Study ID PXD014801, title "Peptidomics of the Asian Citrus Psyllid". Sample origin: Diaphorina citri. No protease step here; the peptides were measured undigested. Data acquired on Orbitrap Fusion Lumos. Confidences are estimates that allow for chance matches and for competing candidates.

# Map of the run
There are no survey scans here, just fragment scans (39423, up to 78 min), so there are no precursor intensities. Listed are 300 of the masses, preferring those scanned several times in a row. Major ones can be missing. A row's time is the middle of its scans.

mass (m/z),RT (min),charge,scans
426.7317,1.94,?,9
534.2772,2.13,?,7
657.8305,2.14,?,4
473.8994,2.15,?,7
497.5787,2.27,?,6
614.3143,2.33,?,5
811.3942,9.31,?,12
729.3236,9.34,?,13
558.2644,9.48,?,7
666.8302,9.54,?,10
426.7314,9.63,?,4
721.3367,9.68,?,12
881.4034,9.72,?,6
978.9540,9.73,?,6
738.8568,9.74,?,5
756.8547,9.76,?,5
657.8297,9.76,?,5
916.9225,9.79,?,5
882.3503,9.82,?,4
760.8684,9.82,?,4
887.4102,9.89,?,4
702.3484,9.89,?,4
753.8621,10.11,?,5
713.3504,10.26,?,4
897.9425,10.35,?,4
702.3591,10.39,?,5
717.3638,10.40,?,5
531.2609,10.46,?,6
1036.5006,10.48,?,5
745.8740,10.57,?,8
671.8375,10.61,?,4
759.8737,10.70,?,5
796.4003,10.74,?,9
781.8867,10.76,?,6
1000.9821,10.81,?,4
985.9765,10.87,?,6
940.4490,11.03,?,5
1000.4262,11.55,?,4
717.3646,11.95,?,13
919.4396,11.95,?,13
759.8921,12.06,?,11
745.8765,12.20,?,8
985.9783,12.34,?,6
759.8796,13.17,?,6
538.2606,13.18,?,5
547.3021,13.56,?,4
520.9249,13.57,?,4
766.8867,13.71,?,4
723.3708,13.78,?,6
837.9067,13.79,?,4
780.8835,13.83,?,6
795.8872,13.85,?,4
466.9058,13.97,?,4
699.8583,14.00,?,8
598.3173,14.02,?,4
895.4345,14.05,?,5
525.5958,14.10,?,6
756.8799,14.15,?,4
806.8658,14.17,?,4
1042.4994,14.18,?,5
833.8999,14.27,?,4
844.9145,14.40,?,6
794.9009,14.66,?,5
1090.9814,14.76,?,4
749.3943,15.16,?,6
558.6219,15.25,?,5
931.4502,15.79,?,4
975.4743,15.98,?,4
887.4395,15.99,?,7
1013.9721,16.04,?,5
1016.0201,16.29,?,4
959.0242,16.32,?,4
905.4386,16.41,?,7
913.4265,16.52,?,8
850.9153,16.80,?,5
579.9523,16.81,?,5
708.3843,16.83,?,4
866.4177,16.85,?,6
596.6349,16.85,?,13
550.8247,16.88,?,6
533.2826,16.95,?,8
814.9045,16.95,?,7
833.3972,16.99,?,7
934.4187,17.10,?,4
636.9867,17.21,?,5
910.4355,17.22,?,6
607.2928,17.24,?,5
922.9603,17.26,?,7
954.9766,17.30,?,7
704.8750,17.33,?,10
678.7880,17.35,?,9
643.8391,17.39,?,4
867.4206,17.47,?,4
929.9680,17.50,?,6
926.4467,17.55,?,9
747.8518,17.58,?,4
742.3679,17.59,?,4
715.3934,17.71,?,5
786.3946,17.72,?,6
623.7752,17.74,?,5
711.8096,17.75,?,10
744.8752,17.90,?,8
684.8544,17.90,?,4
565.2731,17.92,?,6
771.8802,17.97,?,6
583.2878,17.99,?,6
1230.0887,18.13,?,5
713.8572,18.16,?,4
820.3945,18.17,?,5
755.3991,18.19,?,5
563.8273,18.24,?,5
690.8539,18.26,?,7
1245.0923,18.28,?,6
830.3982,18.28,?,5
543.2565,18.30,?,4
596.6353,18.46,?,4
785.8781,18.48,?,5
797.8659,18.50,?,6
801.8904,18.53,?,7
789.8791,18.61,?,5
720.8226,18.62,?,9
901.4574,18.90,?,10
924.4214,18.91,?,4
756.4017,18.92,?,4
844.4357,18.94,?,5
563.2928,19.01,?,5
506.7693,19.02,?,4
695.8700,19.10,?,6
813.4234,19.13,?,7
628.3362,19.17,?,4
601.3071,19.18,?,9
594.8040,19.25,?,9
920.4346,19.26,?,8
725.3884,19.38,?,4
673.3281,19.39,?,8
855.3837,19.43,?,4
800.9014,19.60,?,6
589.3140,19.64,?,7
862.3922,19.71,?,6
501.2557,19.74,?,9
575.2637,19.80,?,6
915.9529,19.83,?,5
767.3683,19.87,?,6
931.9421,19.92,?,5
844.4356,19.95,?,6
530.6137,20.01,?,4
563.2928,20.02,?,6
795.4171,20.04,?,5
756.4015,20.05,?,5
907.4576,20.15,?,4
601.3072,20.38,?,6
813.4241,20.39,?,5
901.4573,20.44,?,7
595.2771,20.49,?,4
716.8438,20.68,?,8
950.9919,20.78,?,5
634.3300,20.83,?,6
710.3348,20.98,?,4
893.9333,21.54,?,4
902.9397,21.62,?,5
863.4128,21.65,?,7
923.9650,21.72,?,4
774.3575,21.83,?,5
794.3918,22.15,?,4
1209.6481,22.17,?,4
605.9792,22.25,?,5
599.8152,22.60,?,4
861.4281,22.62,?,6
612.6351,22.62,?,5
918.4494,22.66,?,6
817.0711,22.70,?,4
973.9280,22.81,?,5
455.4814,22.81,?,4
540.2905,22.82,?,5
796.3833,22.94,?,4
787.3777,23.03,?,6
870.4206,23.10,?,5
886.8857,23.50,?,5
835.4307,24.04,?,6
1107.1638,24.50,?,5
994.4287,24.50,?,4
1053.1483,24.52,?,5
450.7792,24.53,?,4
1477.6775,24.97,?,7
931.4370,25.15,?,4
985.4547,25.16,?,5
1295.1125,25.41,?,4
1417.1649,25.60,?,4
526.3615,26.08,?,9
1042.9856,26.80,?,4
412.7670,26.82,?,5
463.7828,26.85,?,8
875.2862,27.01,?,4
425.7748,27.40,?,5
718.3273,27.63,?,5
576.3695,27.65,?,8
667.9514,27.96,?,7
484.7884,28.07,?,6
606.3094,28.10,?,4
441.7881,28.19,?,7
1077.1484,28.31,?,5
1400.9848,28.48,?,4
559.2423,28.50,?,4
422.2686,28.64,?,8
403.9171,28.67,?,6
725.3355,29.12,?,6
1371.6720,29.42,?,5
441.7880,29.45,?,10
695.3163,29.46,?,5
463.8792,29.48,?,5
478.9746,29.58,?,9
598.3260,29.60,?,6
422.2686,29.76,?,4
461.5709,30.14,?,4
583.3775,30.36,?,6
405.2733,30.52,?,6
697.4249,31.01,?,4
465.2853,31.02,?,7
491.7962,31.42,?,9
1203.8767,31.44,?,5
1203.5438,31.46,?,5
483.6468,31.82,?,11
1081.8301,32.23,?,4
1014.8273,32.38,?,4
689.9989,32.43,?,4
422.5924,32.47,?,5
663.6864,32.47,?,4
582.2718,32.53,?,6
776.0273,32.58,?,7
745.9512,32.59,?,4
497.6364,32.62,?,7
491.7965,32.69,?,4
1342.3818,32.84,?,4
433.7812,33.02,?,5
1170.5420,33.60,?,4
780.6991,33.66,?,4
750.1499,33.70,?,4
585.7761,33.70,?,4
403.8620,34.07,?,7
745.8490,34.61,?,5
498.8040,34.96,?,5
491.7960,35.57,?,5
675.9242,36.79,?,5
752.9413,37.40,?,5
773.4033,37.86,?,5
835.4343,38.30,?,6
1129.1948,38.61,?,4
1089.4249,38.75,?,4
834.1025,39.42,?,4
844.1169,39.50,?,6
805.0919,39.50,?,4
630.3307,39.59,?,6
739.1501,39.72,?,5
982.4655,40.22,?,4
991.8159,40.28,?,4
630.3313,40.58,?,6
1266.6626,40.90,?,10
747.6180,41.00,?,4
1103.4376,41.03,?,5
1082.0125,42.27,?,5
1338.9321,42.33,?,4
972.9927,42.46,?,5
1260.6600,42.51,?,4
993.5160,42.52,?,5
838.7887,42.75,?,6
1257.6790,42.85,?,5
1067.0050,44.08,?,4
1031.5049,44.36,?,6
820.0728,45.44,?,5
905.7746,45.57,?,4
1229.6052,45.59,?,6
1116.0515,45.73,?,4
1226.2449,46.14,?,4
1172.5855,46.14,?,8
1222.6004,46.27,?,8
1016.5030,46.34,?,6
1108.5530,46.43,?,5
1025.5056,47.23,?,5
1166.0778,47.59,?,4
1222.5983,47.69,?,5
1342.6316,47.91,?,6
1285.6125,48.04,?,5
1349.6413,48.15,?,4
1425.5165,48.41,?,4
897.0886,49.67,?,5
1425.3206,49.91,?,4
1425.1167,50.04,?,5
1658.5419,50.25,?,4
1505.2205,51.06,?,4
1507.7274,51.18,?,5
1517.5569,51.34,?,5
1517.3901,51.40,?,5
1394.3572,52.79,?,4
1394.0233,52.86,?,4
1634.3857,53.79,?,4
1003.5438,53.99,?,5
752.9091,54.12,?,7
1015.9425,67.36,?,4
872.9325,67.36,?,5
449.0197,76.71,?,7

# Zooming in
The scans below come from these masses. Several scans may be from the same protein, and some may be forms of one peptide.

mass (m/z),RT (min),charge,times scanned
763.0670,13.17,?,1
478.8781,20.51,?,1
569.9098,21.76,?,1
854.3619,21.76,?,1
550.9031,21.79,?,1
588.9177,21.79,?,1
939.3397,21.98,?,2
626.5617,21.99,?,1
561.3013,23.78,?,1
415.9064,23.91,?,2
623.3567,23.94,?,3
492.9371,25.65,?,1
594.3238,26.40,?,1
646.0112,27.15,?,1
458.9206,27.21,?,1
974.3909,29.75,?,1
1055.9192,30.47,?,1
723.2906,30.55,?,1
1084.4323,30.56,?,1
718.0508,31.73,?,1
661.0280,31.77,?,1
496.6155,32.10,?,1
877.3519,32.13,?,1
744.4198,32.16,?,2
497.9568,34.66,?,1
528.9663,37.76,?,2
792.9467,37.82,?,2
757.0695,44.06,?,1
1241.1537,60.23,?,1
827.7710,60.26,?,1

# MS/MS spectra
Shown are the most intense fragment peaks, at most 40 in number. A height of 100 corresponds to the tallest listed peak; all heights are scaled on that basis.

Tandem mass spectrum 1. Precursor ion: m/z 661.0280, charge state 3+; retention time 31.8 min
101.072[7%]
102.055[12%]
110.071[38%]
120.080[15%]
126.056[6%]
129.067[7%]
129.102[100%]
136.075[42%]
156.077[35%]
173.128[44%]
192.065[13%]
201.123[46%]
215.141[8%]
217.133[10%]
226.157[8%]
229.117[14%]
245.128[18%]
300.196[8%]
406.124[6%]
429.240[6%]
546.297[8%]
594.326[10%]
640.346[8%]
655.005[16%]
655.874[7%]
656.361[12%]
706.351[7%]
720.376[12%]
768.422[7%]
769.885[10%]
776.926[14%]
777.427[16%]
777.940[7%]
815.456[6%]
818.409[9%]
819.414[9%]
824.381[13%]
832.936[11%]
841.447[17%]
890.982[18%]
Matched peaks: imm. Q at 101.072; imm. E at 102.055; imm. H at 110.071; y1 at 156.077; a2 at 173.128; b2 at 201.123; b3 at 300.196; b4 at 429.240; y15 3+ at 594.326; y11 2+ at 655.874; y12 2+ at 720.376; y13-NH3 2+ at 768.422; y13 2+ at 776.926; y13 2+ 13C at 777.427; y14-NH3 2+ at 832.936; y14 2+ at 841.447; y15 2+ at 890.982
Peptide candidates: {"SLVELETKNNQTKLNLH": "90%"}

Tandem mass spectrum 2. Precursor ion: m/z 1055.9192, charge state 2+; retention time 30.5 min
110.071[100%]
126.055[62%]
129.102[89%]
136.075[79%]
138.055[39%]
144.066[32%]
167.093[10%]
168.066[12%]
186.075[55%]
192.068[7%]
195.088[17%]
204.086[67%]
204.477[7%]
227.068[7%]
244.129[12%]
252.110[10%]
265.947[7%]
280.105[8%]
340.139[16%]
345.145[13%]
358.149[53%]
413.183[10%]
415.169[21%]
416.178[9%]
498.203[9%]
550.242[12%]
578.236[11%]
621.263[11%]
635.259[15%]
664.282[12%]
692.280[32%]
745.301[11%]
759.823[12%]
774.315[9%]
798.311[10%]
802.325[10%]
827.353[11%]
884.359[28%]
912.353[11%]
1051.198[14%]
Matched peaks: imm. H at 110.071; imm. Y at 136.075; internal GHG at 252.110; b3-H2O at 340.139; y2 at 345.145; b3 at 358.149; b4 at 415.169; a5 at 550.242; b5 at 578.236; b6 at 635.259; b14 2+ at 745.301; b7 at 798.311; b16 2+ at 802.325; b9 at 912.353
Peptide candidates: {"YGHGYGYGGYGHGYGGYYY": "99%"}

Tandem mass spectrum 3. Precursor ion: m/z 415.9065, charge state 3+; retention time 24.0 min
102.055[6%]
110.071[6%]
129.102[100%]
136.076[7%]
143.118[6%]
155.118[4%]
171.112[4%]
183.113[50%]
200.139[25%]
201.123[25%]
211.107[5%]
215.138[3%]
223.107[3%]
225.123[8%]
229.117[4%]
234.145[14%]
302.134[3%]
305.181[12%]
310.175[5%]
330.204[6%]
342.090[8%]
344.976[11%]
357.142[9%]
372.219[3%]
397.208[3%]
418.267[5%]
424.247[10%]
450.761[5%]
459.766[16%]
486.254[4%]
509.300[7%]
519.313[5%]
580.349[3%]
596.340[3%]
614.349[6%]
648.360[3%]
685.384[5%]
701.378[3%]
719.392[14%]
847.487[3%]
Matched peaks: a1 at 102.055; a2 at 201.123; b2-H2O at 211.107; b2 at 229.117; y2 at 234.145; internal AET at 302.134; y3 at 305.181; b3-H2O at 310.175; y4 at 418.267; y8 2+ at 424.247; y9-H2O 2+ at 450.761; y9 2+ at 459.766; y10 2+ at 509.300; y5 at 519.313; b6-H2O at 580.349; y6 at 648.360; y7-H2O at 701.378; y7 at 719.392; y8 at 847.487
Peptide candidates: {"EVVAKAETLAKS": "99%"}

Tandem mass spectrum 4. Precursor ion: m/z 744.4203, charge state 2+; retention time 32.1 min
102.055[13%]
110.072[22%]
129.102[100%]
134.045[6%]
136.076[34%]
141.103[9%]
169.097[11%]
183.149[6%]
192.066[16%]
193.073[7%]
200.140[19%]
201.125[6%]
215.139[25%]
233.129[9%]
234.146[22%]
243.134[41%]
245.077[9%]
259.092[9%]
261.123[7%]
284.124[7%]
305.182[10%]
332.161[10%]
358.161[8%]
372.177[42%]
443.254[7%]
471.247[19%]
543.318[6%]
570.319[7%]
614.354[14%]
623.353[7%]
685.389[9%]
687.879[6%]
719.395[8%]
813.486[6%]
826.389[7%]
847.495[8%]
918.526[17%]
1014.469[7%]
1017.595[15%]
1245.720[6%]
Against scan 3, this peptide measures about 242.13 Da heavier. Shared peaks include scan 3's y2, y3, y7 and y8. Moved by the same mass: scan 3's b2 to 471.247 (b4 here).
Matched peaks: imm. E at 102.055; internal AK at 200.140; a2 at 215.139; y2 at 234.146; b2 at 243.134; internal EE at 259.092; y3 at 305.182; internal EEV at 358.161; b3 at 372.177; a4 at 443.254; b4 at 471.247; b5 at 570.319; y12-H2O 2+ at 614.354; y12 2+ at 623.353; y13 2+ at 687.879; y7 at 719.395; y8 at 847.495; y9 at 918.526; y10 at 1017.595
Peptide candidates: {"IEEVVAKAETLAKS": "99%"}

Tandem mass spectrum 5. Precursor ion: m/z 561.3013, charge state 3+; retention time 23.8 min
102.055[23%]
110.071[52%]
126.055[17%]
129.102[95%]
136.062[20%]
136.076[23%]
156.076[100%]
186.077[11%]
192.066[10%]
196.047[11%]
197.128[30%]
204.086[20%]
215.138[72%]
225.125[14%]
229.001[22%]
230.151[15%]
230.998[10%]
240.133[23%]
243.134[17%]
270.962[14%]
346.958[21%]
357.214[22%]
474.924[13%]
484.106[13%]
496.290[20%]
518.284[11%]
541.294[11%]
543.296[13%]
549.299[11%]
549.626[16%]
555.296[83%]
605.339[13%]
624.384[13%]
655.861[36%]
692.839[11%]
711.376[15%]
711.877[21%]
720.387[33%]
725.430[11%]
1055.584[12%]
Compared with scan 1, this peptide measures about 299.18 Da lighter. Recurring here: scan 1's y1, y11 2+ and y12 2+.
Matched peaks: a1 at 102.055; imm. H at 110.071; y1 at 156.076; a2 at 215.138; b2-H2O at 225.125; internal TK at 230.151; y4-NH3 2+ at 240.133; b2 at 243.134; y4 at 496.290; y13 3+ at 518.284; y9 2+ at 541.294; prec-H2O 3+ at 555.296; y10 2+ at 605.339; y5 at 624.384; y11 2+ at 655.861; y12-H2O 2+ at 711.376; y12-NH3 2+ at 711.877; y12 2+ at 720.387; y6 at 725.430
Peptide candidates: {"ELETKNNQTKLNLH": "99%"}

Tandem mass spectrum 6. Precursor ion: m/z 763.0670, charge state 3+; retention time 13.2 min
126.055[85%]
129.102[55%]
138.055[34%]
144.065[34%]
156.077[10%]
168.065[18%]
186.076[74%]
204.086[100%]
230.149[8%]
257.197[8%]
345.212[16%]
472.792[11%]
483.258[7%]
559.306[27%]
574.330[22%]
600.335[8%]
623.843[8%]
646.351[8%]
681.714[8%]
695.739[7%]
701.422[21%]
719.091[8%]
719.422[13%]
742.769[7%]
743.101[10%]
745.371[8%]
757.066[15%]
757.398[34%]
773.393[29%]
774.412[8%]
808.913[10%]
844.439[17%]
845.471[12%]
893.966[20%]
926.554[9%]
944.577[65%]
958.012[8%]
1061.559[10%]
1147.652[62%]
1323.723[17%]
Matched peaks: y1-H2O at 129.102; b4-H2O at 483.258; b5 at 600.335; y12 2+ at 623.843; y6 at 646.351; y20 3+ at 681.714; prec-H2O 3+ at 757.066; prec-NH3 3+ at 757.398; y15 2+ at 773.393; y16 2+ at 808.913; y17 2+ at 844.439; y8 at 845.471; y18 2+ at 893.966; y19 2+ at 958.012; y10 at 1061.559
Peptide candidates: {"EDKKVAAPSDGKTDAKAGKNEK": "90%"}

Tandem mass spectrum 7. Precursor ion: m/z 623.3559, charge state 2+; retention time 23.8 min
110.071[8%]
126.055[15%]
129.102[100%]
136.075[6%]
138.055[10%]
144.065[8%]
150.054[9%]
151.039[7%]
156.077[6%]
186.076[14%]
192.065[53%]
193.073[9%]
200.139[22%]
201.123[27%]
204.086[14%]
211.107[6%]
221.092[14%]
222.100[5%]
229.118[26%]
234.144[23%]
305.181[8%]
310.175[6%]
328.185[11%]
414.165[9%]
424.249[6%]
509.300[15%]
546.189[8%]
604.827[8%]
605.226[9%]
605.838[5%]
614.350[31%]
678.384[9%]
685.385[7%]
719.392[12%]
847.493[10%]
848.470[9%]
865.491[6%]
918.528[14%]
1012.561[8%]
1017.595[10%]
The same neutral mass as scan 3, at another charge and at about the same time. The peaks in common include that scan's b2, y2, y3, y7, y8, y8 2+ and y10 2+.
Matched peaks: a2 at 201.123; b2-H2O at 211.107; b2 at 229.118; y2 at 234.144; y3 at 305.181; b3-H2O at 310.175; b3 at 328.185; y8 2+ at 424.249; y10 2+ at 509.300; prec-H2O 2+ at 614.350; y7 at 719.392; y8 at 847.493; y9 at 918.528; b10 at 1012.561; y10 at 1017.595
Peptide candidates: {"EVVAKAETLAKS": "99%"}

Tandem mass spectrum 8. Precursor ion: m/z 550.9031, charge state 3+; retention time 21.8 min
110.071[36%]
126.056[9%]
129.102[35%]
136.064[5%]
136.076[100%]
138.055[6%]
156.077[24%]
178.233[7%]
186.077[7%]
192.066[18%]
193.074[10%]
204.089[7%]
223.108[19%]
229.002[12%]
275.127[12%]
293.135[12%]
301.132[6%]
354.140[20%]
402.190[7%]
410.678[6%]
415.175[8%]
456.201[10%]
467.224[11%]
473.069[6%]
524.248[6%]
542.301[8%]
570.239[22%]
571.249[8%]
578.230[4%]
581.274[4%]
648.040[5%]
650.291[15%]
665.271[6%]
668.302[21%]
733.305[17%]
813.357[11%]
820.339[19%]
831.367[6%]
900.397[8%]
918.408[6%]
Matched peaks: imm. H at 110.071; imm. Y at 136.076; y1 at 156.077; y2-H2O at 275.127; y2 at 293.135; internal YH at 301.132; b3 at 354.140; y6 2+ at 410.678; internal NYH at 415.175; y3 at 456.201; b4 at 467.224; b5 at 524.248; y4 at 570.239; b6 at 581.274; b7-H2O at 650.291; b7 at 668.302; y5 at 733.305; b8-H2O at 813.357; y6 at 820.339; b8 at 831.367; b9-H2O at 900.397; b9 at 918.408
Peptide candidates: {"SEHLGGSYSYNYHH": "99%"}

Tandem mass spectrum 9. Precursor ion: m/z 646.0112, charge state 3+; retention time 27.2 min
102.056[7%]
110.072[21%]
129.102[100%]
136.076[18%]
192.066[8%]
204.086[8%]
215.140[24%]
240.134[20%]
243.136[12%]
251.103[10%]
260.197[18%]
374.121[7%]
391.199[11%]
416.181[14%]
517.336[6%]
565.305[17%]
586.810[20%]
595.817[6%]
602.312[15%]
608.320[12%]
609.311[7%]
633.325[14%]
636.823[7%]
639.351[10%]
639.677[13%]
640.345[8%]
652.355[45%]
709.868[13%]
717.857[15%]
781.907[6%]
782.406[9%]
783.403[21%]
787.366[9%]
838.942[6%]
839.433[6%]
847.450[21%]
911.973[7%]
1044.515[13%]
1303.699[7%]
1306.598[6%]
Matched peaks: imm. E at 102.056; imm. Y at 136.076; a2 at 215.140; b2 at 243.136; y2 at 260.197; internal KFD at 391.199; y4 at 517.336; y14 3+ at 565.305; y15 3+ at 608.320; b5 at 633.325; y11 2+ at 652.355; y12 2+ at 709.868; y13 2+ at 783.403; y14-NH3 2+ at 838.942; y14 2+ at 847.450; y15 2+ at 911.973; y11 at 1303.699
Peptide candidates: {"IEKFDPTYRPGDEKKL": "90%"}

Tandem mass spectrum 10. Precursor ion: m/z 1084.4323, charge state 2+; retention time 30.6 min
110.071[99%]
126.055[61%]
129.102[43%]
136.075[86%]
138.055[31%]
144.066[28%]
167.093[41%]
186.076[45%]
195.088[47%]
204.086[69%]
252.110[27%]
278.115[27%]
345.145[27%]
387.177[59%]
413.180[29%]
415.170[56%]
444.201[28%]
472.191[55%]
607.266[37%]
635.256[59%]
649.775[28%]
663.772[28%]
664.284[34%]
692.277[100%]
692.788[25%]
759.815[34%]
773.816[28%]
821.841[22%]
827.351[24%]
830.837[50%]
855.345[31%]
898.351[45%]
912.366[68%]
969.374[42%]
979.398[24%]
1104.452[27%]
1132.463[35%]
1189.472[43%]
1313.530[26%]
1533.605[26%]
Against scan 2, this peptide measures about 57.03 Da heavier. Shared peaks include that scan's y2. Shifted by that mass: scan 2's b3 to 415.170 (b4 here), b4 to 472.191 (b5 here), b5 to 635.256 (b6 here), b6 to 692.277 (b7 here), b7 to 855.345 (b8 here).
Matched peaks: imm. H at 110.071; imm. Y at 136.075; internal GH-CO at 167.093; internal GH at 195.088; internal GHG at 252.110; b3 at 278.115; y2 at 345.145; a4 at 387.177; b4 at 415.170; a5 at 444.201; b5 at 472.191; a6 at 607.266; b6 at 635.256; b13 2+ at 663.772; a7 at 664.284; b7 at 692.277; b15 2+ at 773.816; b17-H2O 2+ at 821.841; a8 at 827.351; b17 2+ at 830.837; b8 at 855.345; b9 at 912.366; b10 at 969.374; y8 at 979.398; a11 at 1104.452; b11 at 1132.463; b12 at 1189.472; y12 at 1313.530; y14 at 1533.605
Peptide candidates: {"GYGHGYGYGGYGHGYGGYYY": "99%"}

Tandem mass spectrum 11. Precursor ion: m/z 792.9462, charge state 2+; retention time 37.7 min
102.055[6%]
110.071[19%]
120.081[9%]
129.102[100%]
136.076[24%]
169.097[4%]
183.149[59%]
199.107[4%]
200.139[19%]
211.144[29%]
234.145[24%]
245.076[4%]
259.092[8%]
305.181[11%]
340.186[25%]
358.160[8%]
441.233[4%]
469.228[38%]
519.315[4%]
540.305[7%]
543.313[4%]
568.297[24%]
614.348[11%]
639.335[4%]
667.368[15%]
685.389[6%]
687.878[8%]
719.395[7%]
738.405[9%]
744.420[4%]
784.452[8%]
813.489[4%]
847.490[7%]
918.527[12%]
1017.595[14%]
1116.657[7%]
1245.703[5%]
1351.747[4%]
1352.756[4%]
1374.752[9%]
Against scan 4, the neutral mass is about 97.05 Da heavier. Shared peaks include that scan's y2, y3, y7, y8, y9, y10 and y13 2+. Moved by the same mass: scan 4's b2 to 340.186 (b3 here), b3 to 469.228 (b4 here), b4 to 568.297 (b5 here), b5 to 667.368 (b6 here).
Matched peaks: imm. E at 102.055; a2 at 183.149; internal AK at 200.139; b2 at 211.144; y2 at 234.145; internal EE at 259.092; y3 at 305.181; b3 at 340.186; internal EEV at 358.160; a4 at 441.233; b4 at 469.228; y5 at 519.315; a5 at 540.305; b5 at 568.297; y12-H2O 2+ at 614.348; b6 at 667.368; y13 2+ at 687.878; y7 at 719.395; b7 at 738.405; y14 2+ at 744.420; y8 at 847.490; y9 at 918.527; y10 at 1017.595; y11 at 1116.657; y12 at 1245.703; b13 at 1351.747; b13 13C at 1352.756; y13 at 1374.752
Peptide candidates: {"PIEEVVAKAETLAKS": "99%"}

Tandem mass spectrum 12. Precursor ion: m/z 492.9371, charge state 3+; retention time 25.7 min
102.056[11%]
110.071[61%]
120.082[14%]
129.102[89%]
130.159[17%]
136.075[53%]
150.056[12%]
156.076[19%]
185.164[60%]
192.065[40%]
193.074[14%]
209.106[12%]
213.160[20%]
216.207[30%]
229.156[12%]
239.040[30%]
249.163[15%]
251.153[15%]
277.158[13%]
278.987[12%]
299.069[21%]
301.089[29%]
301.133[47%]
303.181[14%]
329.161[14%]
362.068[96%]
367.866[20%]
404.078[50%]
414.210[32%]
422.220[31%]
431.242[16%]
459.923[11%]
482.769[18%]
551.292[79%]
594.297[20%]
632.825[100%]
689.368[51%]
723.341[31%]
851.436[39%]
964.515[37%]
Matched peaks: imm. E at 102.056; imm. H at 110.071; imm. Y at 136.075; a2 at 185.164; b2 at 213.160; y3 at 303.181; y9 3+ at 367.866; y4-NH3 at 414.210; y10 3+ at 422.220; y4 at 431.242; y8 2+ at 482.769; y9 2+ at 551.292; y5 at 594.297; y10 2+ at 632.825; y11 2+ at 689.368; y6 at 723.341; y7 at 851.436; y8 at 964.515
Peptide candidates: {"VLYHLKEYQGRA": "99%"}

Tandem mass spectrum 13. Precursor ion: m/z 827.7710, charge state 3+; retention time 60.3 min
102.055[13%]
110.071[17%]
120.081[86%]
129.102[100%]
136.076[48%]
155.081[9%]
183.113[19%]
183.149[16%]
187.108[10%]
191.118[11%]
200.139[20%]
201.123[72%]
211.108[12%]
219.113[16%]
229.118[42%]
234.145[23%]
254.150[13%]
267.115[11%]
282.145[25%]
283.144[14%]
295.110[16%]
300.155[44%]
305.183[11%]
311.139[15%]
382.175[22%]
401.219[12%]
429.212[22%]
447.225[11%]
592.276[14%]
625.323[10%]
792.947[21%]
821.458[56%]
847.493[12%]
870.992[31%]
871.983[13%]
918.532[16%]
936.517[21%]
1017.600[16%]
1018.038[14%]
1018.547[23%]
Compared with scan 11, this peptide measures about 896.41 Da heavier. The peaks in common include that scan's y2, y3, y8, y9 and y10.
Matched peaks: a1 at 102.055; imm. F at 120.081; imm. Y at 136.076; internal GP at 155.081; internal AF-CO at 191.118; internal AK at 200.139; a2 at 201.123; b2-H2O at 211.108; internal AF at 219.113; b2 at 229.118; y2 at 234.145; internal VGP at 254.150; internal YM-CO at 267.115; b3-H2O at 282.145; internal FY-CO at 283.144; internal YM at 295.110; b3 at 300.155; y3 at 305.183; internal FY at 311.139; internal AFY at 382.175; b4-H2O at 429.212; b4 at 447.225; b5-H2O at 592.276; y15 2+ at 792.947; y16 2+ at 821.458; y8 at 847.493; y17 2+ at 870.992; y9 at 918.532; y18 2+ at 936.517; y10 at 1017.600; y19 2+ at 1018.038; y19 2+ 13C at 1018.547
Peptide candidates: {"EVAFYMVGPIEEVVAKAETLAKS": "99%"}

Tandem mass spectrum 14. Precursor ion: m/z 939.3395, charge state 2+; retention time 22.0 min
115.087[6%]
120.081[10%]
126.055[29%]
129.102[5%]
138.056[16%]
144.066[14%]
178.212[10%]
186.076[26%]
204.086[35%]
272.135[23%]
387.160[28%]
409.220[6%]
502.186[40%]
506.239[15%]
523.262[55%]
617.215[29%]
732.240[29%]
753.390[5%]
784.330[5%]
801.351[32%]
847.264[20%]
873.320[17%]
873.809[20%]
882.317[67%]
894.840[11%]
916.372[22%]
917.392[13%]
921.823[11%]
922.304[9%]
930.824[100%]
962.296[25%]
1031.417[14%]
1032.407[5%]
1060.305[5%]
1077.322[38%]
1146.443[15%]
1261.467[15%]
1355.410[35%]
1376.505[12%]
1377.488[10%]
Matched peaks: imm. F at 120.081; b2 at 272.135; b3 at 387.160; b4 at 502.186; y4-NH3 at 506.239; y4 at 523.262; b5 at 617.215; b6 at 732.240; y6-NH3 at 784.330; y6 at 801.351; b7 at 847.264; b14 2+ at 873.320; y7 at 916.372; prec-NH3 2+ at 930.824; b8 at 962.296; y8 at 1031.417; b9-NH3 at 1060.305; b9 at 1077.322; y9 at 1146.443; y10 at 1261.467; b11 at 1355.410; y11 at 1376.505
Peptide candidates: {"RDDDDDDDDYDFSRN": "99%"}

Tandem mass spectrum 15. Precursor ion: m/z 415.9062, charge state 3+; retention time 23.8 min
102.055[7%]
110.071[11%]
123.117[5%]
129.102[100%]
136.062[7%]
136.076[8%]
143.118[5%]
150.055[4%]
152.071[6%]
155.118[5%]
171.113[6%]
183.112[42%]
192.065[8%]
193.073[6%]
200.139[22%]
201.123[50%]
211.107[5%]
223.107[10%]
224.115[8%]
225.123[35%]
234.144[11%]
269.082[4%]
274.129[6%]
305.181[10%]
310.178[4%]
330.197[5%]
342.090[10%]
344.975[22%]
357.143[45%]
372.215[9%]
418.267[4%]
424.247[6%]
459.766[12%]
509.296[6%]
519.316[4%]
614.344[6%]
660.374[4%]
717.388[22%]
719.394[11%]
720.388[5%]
The same neutral mass as scan 7, in a different charge state and at about the same time. The peaks in common include scan 7's y2, y3, y7, y8 2+ and y10 2+.
Matched peaks: a1 at 102.055; a2 at 201.123; b2-H2O at 211.107; y2 at 234.144; y3 at 305.181; b3-H2O at 310.178; y4 at 418.267; y8 2+ at 424.247; y9 2+ at 459.766; y10 2+ at 509.296; y5 at 519.316; y7 at 719.394
Peptide candidates: {"EVVAKAETLAKS": "99%"}

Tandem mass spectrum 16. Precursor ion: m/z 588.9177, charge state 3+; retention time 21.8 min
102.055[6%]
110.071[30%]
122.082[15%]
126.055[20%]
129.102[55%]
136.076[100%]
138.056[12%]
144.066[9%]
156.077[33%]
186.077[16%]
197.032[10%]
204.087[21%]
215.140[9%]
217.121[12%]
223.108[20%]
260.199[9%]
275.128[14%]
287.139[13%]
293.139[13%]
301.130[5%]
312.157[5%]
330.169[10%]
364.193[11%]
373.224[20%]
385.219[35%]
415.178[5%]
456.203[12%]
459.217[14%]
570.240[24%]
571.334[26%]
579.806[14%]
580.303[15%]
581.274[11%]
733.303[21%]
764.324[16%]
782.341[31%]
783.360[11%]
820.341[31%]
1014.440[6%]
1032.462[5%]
Against scan 8, this peptide measures about 114.04 Da heavier. Recurring here: that scan's y1, y2, y3, y4, y5 and y6. Shifted by that mass: that scan's b4 to 581.274 (b6 here), b7 to 782.341 (b9 here).
Matched peaks: imm. E at 102.055; imm. H at 110.071; imm. Y at 136.076; y1 at 156.077; y2-H2O at 275.128; y2 at 293.139; internal YH at 301.130; y3 at 456.203; y4 at 570.240; b6 at 581.274; y5 at 733.303; b9-H2O at 764.324; b9 at 782.341; y6 at 820.341; b11-H2O at 1014.440
Peptide candidates: {"GGSEHLGGSYSYNYHH": "99%"}

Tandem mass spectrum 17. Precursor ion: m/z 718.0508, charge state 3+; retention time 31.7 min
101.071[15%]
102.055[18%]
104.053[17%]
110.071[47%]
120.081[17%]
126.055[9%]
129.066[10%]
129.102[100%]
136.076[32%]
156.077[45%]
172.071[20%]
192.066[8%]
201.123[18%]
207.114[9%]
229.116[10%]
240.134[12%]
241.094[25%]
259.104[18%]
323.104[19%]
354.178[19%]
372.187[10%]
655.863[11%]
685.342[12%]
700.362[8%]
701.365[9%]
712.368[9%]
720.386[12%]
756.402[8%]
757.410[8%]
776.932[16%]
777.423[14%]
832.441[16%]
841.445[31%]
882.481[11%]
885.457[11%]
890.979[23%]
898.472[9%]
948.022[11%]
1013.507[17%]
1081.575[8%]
Relative to scan 1, this peptide measures about 171.07 Da heavier. Recurring here: that scan's y1, y11 2+, y12 2+, y13 2+, y14 2+ and y15 2+. Shifted by that mass: that scan's b2 to 372.187 (b4 here).
Matched peaks: imm. Q at 101.071; imm. E at 102.055; imm. H at 110.071; y1 at 156.077; b2 at 172.071; internal SL at 201.123; internal VE at 229.116; y4-NH3 2+ at 240.134; b3-H2O at 241.094; b3 at 259.104; b4-H2O at 354.178; b4 at 372.187; y11 2+ at 655.863; prec-NH3 3+ at 712.368; y12 2+ at 720.386; y13 2+ at 776.932; y14-H2O 2+ at 832.441; y14 2+ at 841.445; y15 2+ at 890.979; y9 at 1081.575
Peptide candidates: {"NGSLVELETKNNQTKLNLH": "99%"}

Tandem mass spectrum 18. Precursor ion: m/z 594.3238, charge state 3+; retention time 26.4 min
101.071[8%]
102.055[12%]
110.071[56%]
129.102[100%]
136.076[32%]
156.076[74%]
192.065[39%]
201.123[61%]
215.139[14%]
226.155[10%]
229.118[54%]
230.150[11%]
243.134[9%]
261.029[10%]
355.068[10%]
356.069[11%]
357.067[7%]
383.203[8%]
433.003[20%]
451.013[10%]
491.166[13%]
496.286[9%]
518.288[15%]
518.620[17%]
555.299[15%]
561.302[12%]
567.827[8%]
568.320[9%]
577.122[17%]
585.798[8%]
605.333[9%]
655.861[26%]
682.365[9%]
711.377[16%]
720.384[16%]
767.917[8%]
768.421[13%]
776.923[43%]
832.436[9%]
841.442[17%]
Compared with scan 5, the neutral mass is about 99.07 Da heavier. The peaks in common include that scan's y1, y4, y10 2+, y11 2+, y12 2+ and y13 3+.
Matched peaks: imm. Q at 101.071; imm. E at 102.055; imm. H at 110.071; y1 at 156.076; a2 at 201.123; internal EL-CO at 215.139; b2 at 229.118; internal TK at 230.150; internal EL at 243.134; y3 at 383.203; y4 at 496.286; y13 3+ at 518.288; y13 3+ 13C at 518.620; y14 3+ at 561.302; y10 2+ at 605.333; y11 2+ at 655.861; y12-H2O 2+ at 711.377; y12 2+ at 720.384; y13-H2O 2+ at 767.917; y13-H2O 2+ 13C at 768.421; y13 2+ at 776.923; y14-H2O 2+ at 832.436; y14 2+ at 841.442
Peptide candidates: {"VELETKNNQTKLNLH": "99%"}

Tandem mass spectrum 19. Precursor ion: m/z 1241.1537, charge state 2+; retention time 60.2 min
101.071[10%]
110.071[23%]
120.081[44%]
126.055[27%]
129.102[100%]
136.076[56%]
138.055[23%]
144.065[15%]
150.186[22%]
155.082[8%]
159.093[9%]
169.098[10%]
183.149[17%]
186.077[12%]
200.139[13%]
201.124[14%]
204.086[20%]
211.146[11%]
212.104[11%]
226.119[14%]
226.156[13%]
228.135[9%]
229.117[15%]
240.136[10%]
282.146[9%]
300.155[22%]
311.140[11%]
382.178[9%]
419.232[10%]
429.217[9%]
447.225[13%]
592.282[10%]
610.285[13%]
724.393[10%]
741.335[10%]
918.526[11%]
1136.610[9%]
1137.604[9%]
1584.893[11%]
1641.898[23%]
The same neutral mass as scan 13, at another charge and at about the same time. The peaks in common include that scan's b2, b3, b4 and y9.
Matched peaks: imm. F at 120.081; imm. Y at 136.076; a2 at 201.124; b2 at 229.117; b3-H2O at 282.146; b3 at 300.155; internal AFY at 382.178; a4 at 419.232; b4-H2O at 429.217; b4 at 447.225; b5-H2O at 592.282; b5 at 610.285; b6 at 741.335; y9 at 918.526; y15 at 1584.893; y16 at 1641.898
Peptide candidates: {"EVAFYMVGPIEEVVAKAETLAKS": "90%"}

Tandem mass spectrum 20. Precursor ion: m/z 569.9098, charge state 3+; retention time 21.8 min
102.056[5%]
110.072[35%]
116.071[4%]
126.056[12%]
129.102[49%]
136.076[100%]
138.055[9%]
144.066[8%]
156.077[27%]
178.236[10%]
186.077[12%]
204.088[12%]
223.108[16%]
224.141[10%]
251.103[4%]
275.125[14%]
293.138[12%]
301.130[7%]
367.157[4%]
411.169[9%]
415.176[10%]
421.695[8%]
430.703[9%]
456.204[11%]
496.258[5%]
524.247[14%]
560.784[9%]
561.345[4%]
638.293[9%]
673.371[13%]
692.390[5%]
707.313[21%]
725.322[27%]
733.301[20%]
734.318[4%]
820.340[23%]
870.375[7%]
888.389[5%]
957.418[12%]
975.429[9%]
Compared with scan 8, this peptide measures about 57.02 Da heavier. Shared peaks include that scan's y1, y2, y3, y5 and y6. Shifted by that mass: scan 8's b3 to 411.169 (b4 here), b4 to 524.247 (b5 here), b6 to 638.293 (b7 here), b7 to 725.322 (b8 here), b8 to 888.389 (b9 here).
Matched peaks: imm. E at 102.056; imm. H at 110.072; imm. Y at 136.076; y1 at 156.077; internal SY-CO at 223.108; internal SY at 251.103; y2-H2O at 275.125; y2 at 293.138; internal YH at 301.130; y5 2+ at 367.157; b4 at 411.169; internal NYH at 415.176; y3 at 456.204; b5 at 524.247; b7 at 638.293; b8-H2O at 707.313; b8 at 725.322; y5 at 733.301; y6 at 820.340; b9-H2O at 870.375; b9 at 888.389; b10-H2O at 957.418; b10 at 975.429
Peptide candidates: {"GSEHLGGSYSYNYHH": "99%"}

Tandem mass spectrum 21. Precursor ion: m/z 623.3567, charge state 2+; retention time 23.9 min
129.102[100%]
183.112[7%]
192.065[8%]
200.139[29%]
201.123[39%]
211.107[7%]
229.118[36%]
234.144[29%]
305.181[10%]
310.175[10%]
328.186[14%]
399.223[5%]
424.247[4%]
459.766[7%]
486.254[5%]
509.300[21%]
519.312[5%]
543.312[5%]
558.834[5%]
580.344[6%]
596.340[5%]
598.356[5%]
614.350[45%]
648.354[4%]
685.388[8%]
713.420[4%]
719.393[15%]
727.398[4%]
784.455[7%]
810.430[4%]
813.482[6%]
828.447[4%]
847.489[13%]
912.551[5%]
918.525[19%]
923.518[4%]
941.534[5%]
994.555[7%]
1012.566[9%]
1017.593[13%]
The same neutral mass as scan 3, in a different charge state and at about the same time. The peaks in common include that scan's y3, y5, y6, y7, y8, y8 2+, y9 2+ and y10 2+.
Matched peaks: internal AK at 200.139; a2 at 201.123; b2-H2O at 211.107; b2 at 229.118; y2 at 234.144; y3 at 305.181; b3-H2O at 310.175; b3 at 328.186; b4 at 399.223; y8 2+ at 424.247; y9 2+ at 459.766; y10 2+ at 509.300; y5 at 519.312; y11 2+ at 558.834; b6-H2O at 580.344; b6 at 598.356; prec-H2O 2+ at 614.350; y6 at 648.354; y7 at 719.393; b7 at 727.398; b8-H2O at 810.430; b8 at 828.447; y8 at 847.489; y9 at 918.525; b9-H2O at 923.518; b9 at 941.534; b10-H2O at 994.555; b10 at 1012.566; y10 at 1017.593
Peptide candidates: {"EVVAKAETLAKS": "99%"}

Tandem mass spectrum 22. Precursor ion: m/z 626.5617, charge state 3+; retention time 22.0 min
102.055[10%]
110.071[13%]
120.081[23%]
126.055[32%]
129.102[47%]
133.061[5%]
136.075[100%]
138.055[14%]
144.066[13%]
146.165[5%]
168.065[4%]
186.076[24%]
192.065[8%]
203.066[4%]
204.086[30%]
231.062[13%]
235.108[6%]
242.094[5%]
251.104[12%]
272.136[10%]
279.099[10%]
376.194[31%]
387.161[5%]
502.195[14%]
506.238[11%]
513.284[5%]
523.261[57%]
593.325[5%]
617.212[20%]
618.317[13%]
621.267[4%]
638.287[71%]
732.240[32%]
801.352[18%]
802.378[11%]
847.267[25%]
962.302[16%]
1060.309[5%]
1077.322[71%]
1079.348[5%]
The same neutral mass as scan 14, in a different charge state and at about the same time. Recurring here: scan 14's b4, b5, b6, b7, b8, b9, y4 and y6.
Matched peaks: imm. F at 120.081; y1 at 133.061; imm. Y at 136.075; internal DD-CO at 203.066; internal DD at 231.062; internal FS at 235.108; internal DY-CO at 251.104; b2 at 272.136; internal DY at 279.099; y3 at 376.194; b3 at 387.161; b4 at 502.195; y4-NH3 at 506.238; y4 at 523.261; b5 at 617.212; y5-NH3 at 621.267; y5 at 638.287; b6 at 732.240; y6 at 801.352; b7 at 847.267; b8 at 962.302; b9-NH3 at 1060.309; b9 at 1077.322
Peptide candidates: {"RDDDDDDDDYDFSRN": "99%"}

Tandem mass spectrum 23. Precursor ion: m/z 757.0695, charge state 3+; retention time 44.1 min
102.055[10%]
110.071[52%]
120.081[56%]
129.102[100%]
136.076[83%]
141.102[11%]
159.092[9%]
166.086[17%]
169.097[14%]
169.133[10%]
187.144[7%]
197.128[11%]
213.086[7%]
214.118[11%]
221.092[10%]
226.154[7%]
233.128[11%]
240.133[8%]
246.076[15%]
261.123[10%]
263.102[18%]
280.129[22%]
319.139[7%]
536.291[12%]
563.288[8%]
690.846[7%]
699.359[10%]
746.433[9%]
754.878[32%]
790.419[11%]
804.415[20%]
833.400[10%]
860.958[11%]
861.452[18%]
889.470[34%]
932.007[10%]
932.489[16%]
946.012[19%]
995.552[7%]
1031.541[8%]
Matched peaks: imm. E at 102.055; imm. H at 110.071; imm. F at 120.081; imm. Y at 136.076; internal AP-CO at 141.102; y1 at 166.086; internal AP at 169.097; internal PV-CO at 169.133; internal PV at 197.128; internal VN at 214.118; y2-NH3 at 263.102; y2 at 280.129; b14 2+ at 690.846; b15 2+ at 754.878; b8 at 790.419; b16 2+ at 804.415; b17 2+ at 860.958; b9 at 861.452; b18 2+ at 889.470; b19 2+ at 946.012; b20 2+ at 995.552
Peptide candidates: {"KYLSGPSGAPVGEHQVLGLVNF": "90%"}

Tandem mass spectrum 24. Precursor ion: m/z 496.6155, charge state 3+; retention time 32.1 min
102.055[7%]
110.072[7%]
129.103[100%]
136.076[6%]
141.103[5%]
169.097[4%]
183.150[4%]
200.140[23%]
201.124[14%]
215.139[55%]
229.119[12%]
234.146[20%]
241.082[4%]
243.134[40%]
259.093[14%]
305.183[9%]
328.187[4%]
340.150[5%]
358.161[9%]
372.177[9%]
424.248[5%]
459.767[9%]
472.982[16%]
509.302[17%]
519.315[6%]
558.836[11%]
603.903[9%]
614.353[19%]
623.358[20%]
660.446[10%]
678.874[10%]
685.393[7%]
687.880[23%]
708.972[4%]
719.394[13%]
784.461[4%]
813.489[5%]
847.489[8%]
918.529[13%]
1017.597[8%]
Same neutral mass as scan 4, in a different charge state and at about the same time. Shared peaks include that scan's y2, y3, y7, y8, y9, y10, y12 2+ and y13 2+.
Matched peaks: imm. E at 102.055; internal AK at 200.140; y4-NH3 2+ at 201.124; a2 at 215.139; internal EV at 229.119; y2 at 234.146; internal EE-H2O at 241.082; b2 at 243.134; internal EE at 259.093; y3 at 305.183; internal EVV at 328.187; internal EEV-H2O at 340.150; internal EEV at 358.161; b3 at 372.177; y8 2+ at 424.248; y9 2+ at 459.767; y10 2+ at 509.302; y5 at 519.315; y11 2+ at 558.836; y12-H2O 2+ at 614.353; y12 2+ at 623.358; y13-H2O 2+ at 678.874; y13 2+ at 687.880; y7 at 719.394; y8 at 847.489; y9 at 918.529; y10 at 1017.597
Peptide candidates: {"IEEVVAKAETLAKS": "99%"}

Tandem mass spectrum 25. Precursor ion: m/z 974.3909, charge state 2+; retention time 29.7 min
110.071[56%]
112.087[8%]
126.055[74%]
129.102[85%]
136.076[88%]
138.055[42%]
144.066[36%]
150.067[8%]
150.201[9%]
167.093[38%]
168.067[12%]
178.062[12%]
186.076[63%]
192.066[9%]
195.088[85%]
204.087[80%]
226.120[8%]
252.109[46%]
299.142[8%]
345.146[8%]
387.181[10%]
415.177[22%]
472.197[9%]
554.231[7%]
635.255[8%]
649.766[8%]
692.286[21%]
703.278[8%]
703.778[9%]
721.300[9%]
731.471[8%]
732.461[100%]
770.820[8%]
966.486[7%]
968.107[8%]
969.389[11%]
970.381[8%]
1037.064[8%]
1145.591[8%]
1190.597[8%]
Against scan 2, this peptide measures about 163.06 Da lighter. Shared peaks include that scan's y2. Moved by the same mass: that scan's b3 to 195.088 (b2 here), b4 to 252.109 (b3 here), b5 to 415.177 (b4 here), b6 to 472.197 (b5 here), b7 to 635.255 (b6 here).
Matched peaks: imm. H at 110.071; imm. Y at 136.076; a2 at 167.093; b2 at 195.088; b3 at 252.109; y2 at 345.146; a4 at 387.181; b4 at 415.177; b5 at 472.197; b6 at 635.255; b7 at 692.286; b10 at 969.389
Peptide candidates: {"GHGYGYGGYGHGYGGYYY": "90%"}

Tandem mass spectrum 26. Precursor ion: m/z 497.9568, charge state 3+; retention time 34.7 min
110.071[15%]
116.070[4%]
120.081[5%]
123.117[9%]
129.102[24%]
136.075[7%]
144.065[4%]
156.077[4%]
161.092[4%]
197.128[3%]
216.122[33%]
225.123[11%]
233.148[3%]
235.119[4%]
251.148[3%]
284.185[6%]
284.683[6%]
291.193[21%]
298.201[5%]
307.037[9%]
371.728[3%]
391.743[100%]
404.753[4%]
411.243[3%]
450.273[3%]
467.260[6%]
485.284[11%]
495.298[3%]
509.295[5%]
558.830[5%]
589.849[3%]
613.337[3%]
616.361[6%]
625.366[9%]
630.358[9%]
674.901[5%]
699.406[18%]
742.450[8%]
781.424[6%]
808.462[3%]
Matched peaks: imm. H at 110.071; a1 at 116.070; b1 at 144.065; b2-H2O at 225.123; y2 at 233.148; y12 3+ at 450.273; y4 at 467.260; y10 2+ at 589.849; y11-H2O 2+ at 616.361; y11 2+ at 625.366; b11 2+ at 630.358; y12 2+ at 674.901; y7 at 808.462
Peptide candidates: {"(ac)-TVANKKVELPHLT": "99%"}

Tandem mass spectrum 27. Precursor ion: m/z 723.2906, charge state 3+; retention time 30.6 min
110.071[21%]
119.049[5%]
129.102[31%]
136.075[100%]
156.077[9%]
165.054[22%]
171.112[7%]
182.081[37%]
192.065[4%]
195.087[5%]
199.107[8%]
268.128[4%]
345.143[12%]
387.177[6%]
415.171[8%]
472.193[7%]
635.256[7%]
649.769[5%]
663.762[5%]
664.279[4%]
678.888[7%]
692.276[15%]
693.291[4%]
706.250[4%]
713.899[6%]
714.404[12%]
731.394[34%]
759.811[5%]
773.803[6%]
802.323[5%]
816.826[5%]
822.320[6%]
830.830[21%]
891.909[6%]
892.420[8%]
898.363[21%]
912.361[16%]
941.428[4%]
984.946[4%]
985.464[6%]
Same neutral mass as scan 10, at another charge and at about the same time. Recurring here: that scan's b5, b6, b7, b9, b13 2+, b15 2+, b17 2+ and y2.
Matched peaks: imm. H at 110.071; imm. Y at 136.075; y1 at 182.081; internal GH at 195.087; y2 at 345.143; a4 at 387.177; b4 at 415.171; b5 at 472.193; b6 at 635.256; b13 2+ at 663.762; a7 at 664.279; b7 at 692.276; b15 2+ at 773.803; b16 2+ at 802.323; b17 2+ at 830.830; b9 at 912.361
Peptide candidates: {"GYGHGYGYGGYGHGYGGYYY": "99%"}

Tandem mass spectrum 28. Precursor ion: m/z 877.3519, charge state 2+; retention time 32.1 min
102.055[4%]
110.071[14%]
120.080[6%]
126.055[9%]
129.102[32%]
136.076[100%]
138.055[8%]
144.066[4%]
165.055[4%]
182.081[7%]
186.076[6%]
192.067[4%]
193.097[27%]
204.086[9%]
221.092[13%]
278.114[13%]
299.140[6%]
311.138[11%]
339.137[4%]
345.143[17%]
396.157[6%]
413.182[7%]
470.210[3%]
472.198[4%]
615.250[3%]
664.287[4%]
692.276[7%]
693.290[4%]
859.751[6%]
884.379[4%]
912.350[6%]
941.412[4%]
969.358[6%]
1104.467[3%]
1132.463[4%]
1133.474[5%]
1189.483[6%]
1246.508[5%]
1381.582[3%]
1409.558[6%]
Relative to scan 25, this peptide measures about 194.08 Da lighter. Recurring here: that scan's y2. Shifted by that mass: scan 25's b4 to 221.092 (b2 here), b5 to 278.114 (b3 here).
Matched peaks: imm. H at 110.071; imm. Y at 136.076; y1 at 182.081; a2 at 193.097; b2 at 221.092; b3 at 278.114; y2 at 345.143; b9 at 912.350; b11 at 1132.463; b11 13C at 1133.474; b12 at 1189.483; b13 at 1246.508; b14 at 1409.558
Peptide candidates: {"GYGYGGYGHGYGGYYY": "99%"}

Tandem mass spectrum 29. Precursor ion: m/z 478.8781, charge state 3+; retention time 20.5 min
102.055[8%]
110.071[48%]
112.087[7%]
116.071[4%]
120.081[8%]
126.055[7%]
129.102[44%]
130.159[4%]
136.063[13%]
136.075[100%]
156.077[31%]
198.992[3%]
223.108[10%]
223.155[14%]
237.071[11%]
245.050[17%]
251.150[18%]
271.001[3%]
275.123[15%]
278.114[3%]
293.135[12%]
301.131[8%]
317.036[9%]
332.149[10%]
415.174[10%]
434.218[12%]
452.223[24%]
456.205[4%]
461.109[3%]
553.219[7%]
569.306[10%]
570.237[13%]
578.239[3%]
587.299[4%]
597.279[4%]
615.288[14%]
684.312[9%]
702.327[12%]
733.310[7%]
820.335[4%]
Against scan 8, this peptide measures about 216.07 Da lighter. The peaks in common include scan 8's y1, y2, y3, y4, y5 and y6. Moved by the same mass: scan 8's b4 to 251.150 (b2 here), b7 to 452.223 (b5 here), b8 to 615.288 (b6 here), b9 to 702.327 (b7 here).
Matched peaks: imm. H at 110.071; imm. Y at 136.075; y1 at 156.077; a2 at 223.155; b2 at 251.150; y2-H2O at 275.123; internal YN at 278.114; y2 at 293.135; internal YH at 301.131; internal NYH at 415.174; b5-H2O at 434.218; b5 at 452.223; y3 at 456.205; y4-NH3 at 553.219; y4 at 570.237; internal YNYH at 578.239; b6-H2O at 597.279; b6 at 615.288; b7-H2O at 684.312; b7 at 702.327; y5 at 733.310; y6 at 820.335
Peptide candidates: {"HLGGSYSYNYHH": "99%"}

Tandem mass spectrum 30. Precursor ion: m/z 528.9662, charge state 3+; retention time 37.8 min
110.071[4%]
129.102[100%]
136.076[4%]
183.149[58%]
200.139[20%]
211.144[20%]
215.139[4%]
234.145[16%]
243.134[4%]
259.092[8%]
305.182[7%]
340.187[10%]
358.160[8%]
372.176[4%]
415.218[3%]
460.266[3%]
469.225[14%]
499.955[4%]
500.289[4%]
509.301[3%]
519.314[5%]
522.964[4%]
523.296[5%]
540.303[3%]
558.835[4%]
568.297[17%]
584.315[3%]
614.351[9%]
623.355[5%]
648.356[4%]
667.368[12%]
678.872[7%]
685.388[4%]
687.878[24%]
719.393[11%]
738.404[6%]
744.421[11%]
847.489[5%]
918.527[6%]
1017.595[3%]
The same neutral mass as scan 11, at another charge and at about the same time. The peaks in common include scan 11's y3, y5, y7, y8, y9, y10, y13 2+ and y14 2+.
Matched peaks: a2 at 183.149; internal AK at 200.139; b2 at 211.144; internal TL at 215.139; y2 at 234.145; internal IE at 243.134; internal EE at 259.092; y3 at 305.182; b3 at 340.187; internal EEV at 358.160; internal IEE at 372.176; internal AETL at 415.218; b9-H2O 2+ at 460.266; b4 at 469.225; y10 2+ at 509.301; y5 at 519.314; prec-H2O 3+ at 522.964; prec-NH3 3+ at 523.296; a5 at 540.303; y11 2+ at 558.835; b5 at 568.297; b11 2+ at 584.315; y12-H2O 2+ at 614.351; y12 2+ at 623.355; y6 at 648.356; b6 at 667.368; y13-H2O 2+ at 678.872; y13 2+ at 687.878; y7 at 719.393; b7 at 738.404; y14 2+ at 744.421; y8 at 847.489; y9 at 918.527; y10 at 1017.595
Peptide candidates: {"PIEEVVAKAETLAKS": "99%"}

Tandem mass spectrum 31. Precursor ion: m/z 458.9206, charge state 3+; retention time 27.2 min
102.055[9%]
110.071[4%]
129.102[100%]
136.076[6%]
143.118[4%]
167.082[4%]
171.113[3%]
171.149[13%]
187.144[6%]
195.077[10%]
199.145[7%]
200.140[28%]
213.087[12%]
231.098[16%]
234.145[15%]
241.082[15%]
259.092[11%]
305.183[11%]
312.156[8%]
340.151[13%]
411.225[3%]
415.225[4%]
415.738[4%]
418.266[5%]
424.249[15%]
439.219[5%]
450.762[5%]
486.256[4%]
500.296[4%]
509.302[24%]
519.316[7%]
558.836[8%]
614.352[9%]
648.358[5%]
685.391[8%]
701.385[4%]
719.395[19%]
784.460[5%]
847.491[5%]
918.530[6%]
Relative to scan 24, the neutral mass is about 113.08 Da lighter. Recurring here: scan 24's y3, y5, y7, y8, y8 2+, y9, y10 2+ and y11 2+. Shifted by that mass: scan 24's b3 to 259.092 (b2 here).
Matched peaks: a1 at 102.055; internal VA-CO at 143.118; internal VA at 171.113; internal VV-CO at 171.149; internal VV at 199.145; internal AK at 200.140; a2 at 231.098; y2 at 234.145; b2-H2O at 241.082; b2 at 259.092; y3 at 305.183; b3-H2O at 340.151; y8-NH3 2+ at 415.738; y4 at 418.266; y8 2+ at 424.249; b4-H2O at 439.219; y9-H2O 2+ at 450.762; y10-H2O 2+ at 500.296; y10 2+ at 509.302; y5 at 519.316; y11 2+ at 558.836; y12-H2O 2+ at 614.352; y6 at 648.358; y7-H2O at 701.385; y7 at 719.395; y8 at 847.491; y9 at 918.530
Peptide candidates: {"EEVVAKAETLAKS": "99%"}

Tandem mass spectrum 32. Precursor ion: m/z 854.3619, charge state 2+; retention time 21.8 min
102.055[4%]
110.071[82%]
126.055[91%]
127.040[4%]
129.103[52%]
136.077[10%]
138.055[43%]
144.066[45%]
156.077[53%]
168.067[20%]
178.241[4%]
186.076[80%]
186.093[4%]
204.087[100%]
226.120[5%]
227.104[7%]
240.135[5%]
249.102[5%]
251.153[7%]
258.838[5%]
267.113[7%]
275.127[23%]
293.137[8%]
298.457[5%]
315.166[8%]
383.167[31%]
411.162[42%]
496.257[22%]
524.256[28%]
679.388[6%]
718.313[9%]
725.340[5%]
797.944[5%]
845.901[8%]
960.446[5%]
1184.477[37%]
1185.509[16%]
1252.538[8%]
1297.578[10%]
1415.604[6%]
Same neutral mass as scan 20, in a different charge state and at about the same time. The peaks in common include scan 20's b4, b5, y1 and y2.
Matched peaks: imm. E at 102.055; imm. H at 110.071; imm. Y at 136.077; y1 at 156.077; y2-H2O at 275.127; y2 at 293.137; b4 at 411.162; a5 at 496.257; b5 at 524.256; b8 at 725.340; y10 at 1184.477; b12 at 1252.538; y11 at 1297.578; b13 at 1415.604
Peptide candidates: {"GSEHLGGSYSYNYHH": "90%"}

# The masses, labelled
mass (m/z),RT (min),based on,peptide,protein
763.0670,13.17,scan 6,EDKKVAAPSDGKTDAKAGKNEK,Tetra-peptide repeat homeobox protein 1-like (A0A3Q0JKU1)
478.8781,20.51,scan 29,HLGGSYSYNYHH,Tetra-peptide repeat homeobox protein 1-like (A0A3Q0JKU1)
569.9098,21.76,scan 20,GSEHLGGSYSYNYHH,Tetra-peptide repeat homeobox protein 1-like (A0A3Q0JKU1)
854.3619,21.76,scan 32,GSEHLGGSYSYNYHH,Tetra-peptide repeat homeobox protein 1-like (A0A3Q0JKU1)
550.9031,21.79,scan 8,SEHLGGSYSYNYHH,Tetra-peptide repeat homeobox protein 1-like (A0A3Q0JKU1)
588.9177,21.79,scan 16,GGSEHLGGSYSYNYHH,Tetra-peptide repeat homeobox protein 1-like (A0A3Q0JKU1)
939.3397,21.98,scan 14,RDDDDDDDDYDFSRN,Uncharacterized protein LOC103515486 (A0A1S3DC36)
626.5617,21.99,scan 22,RDDDDDDDDYDFSRN,Uncharacterized protein LOC103515486 (A0A1S3DC36)
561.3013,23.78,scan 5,ELETKNNQTKLNLH,Dihydropteridine reductase (A0A3Q0IR64)
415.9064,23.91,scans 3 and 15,EVVAKAETLAKS,ATP synthase subunit beta (A0A3Q0J398)
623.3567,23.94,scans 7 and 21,EVVAKAETLAKS,ATP synthase subunit beta (A0A3Q0J398)
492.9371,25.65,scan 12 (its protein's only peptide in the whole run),VLYHLKEYQGRA,Uncharacterized protein LOC108252800 (A0A1S4EFZ6) (rests on one peptide)
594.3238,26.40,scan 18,VELETKNNQTKLNLH,Dihydropteridine reductase (A0A3Q0IR64)
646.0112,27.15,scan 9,IEKFDPTYRPGDEKKL,Uncharacterized protein LOC103515486 (A0A1S3DC36)
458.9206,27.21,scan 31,EEVVAKAETLAKS,ATP synthase subunit beta (A0A3Q0J398)
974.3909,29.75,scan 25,GHGYGYGGYGHGYGGYYY,Neuropeptide-like protein 31 (A0A1S3D757)
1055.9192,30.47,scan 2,YGHGYGYGGYGHGYGGYYY,Neuropeptide-like protein 31 (A0A1S3D757)
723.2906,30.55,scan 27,GYGHGYGYGGYGHGYGGYYY,Neuropeptide-like protein 31 (A0A1S3D757)
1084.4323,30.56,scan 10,GYGHGYGYGGYGHGYGGYYY,Neuropeptide-like protein 31 (A0A1S3D757)
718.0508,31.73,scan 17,NGSLVELETKNNQTKLNLH,Dihydropteridine reductase (A0A3Q0IR64)
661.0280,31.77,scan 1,SLVELETKNNQTKLNLH,Dihydropteridine reductase (A0A3Q0IR64)
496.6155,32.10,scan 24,IEEVVAKAETLAKS,ATP synthase subunit beta (A0A3Q0J398)
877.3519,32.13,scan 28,GYGYGGYGHGYGGYYY,Neuropeptide-like protein 31 (A0A1S3D757)
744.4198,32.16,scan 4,IEEVVAKAETLAKS,ATP synthase subunit beta (A0A3Q0J398)
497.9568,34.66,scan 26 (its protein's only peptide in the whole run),(ac)-TVANKKVELPHLT,Uncharacterized protein LOC103519425 (A0A1S3DK96) (rests on one peptide)
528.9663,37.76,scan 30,PIEEVVAKAETLAKS,ATP synthase subunit beta (A0A3Q0J398)
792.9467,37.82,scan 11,PIEEVVAKAETLAKS,ATP synthase subunit beta (A0A3Q0J398)
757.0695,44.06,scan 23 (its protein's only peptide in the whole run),KYLSGPSGAPVGEHQVLGLVNF,Chorion class high-cysteine HCB protein 13-like (A0A1S3CYF9) (rests on one peptide)
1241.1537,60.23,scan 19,EVAFYMVGPIEEVVAKAETLAKS,ATP synthase subunit beta (A0A3Q0J398)
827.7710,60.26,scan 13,EVAFYMVGPIEEVVAKAETLAKS,ATP synthase subunit beta (A0A3Q0J398)

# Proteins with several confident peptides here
- Scans 1, 5, 17 and 18: 4 peptides of Dihydropteridine reductase (LOC103508335, A0A3Q0IR64). These scans cover residues 134-152 of its 152 residues.
- Scans 2, 10, 25, 27 and 28: 4 peptides of Neuropeptide-like protein 31 (LOC103512844, A0A1S3D757). These scans cover residues 75-94 of its 94 residues.
- Scans 3, 4, 7, 11, 13, 15, 19, 21, 24, 30 and 31: 5 peptides of ATP synthase subunit beta (LOC103512041, A0A3Q0J398). These scans cover residues 273-295 of its 295 residues.
- Scans 6, 8, 16, 20, 29 and 32: 5 peptides of Tetra-peptide repeat homeobox protein 1-like (LOC103521109, A0A3Q0JKU1). These scans cover residues 17-38 and 432-447 of its 447 residues.
- Scans 9, 14 and 22: 2 peptides of Uncharacterized protein LOC103515486 (LOC103515486, A0A1S3DC36). These scans cover residues 24-38 and 73-88 of its 172 residues.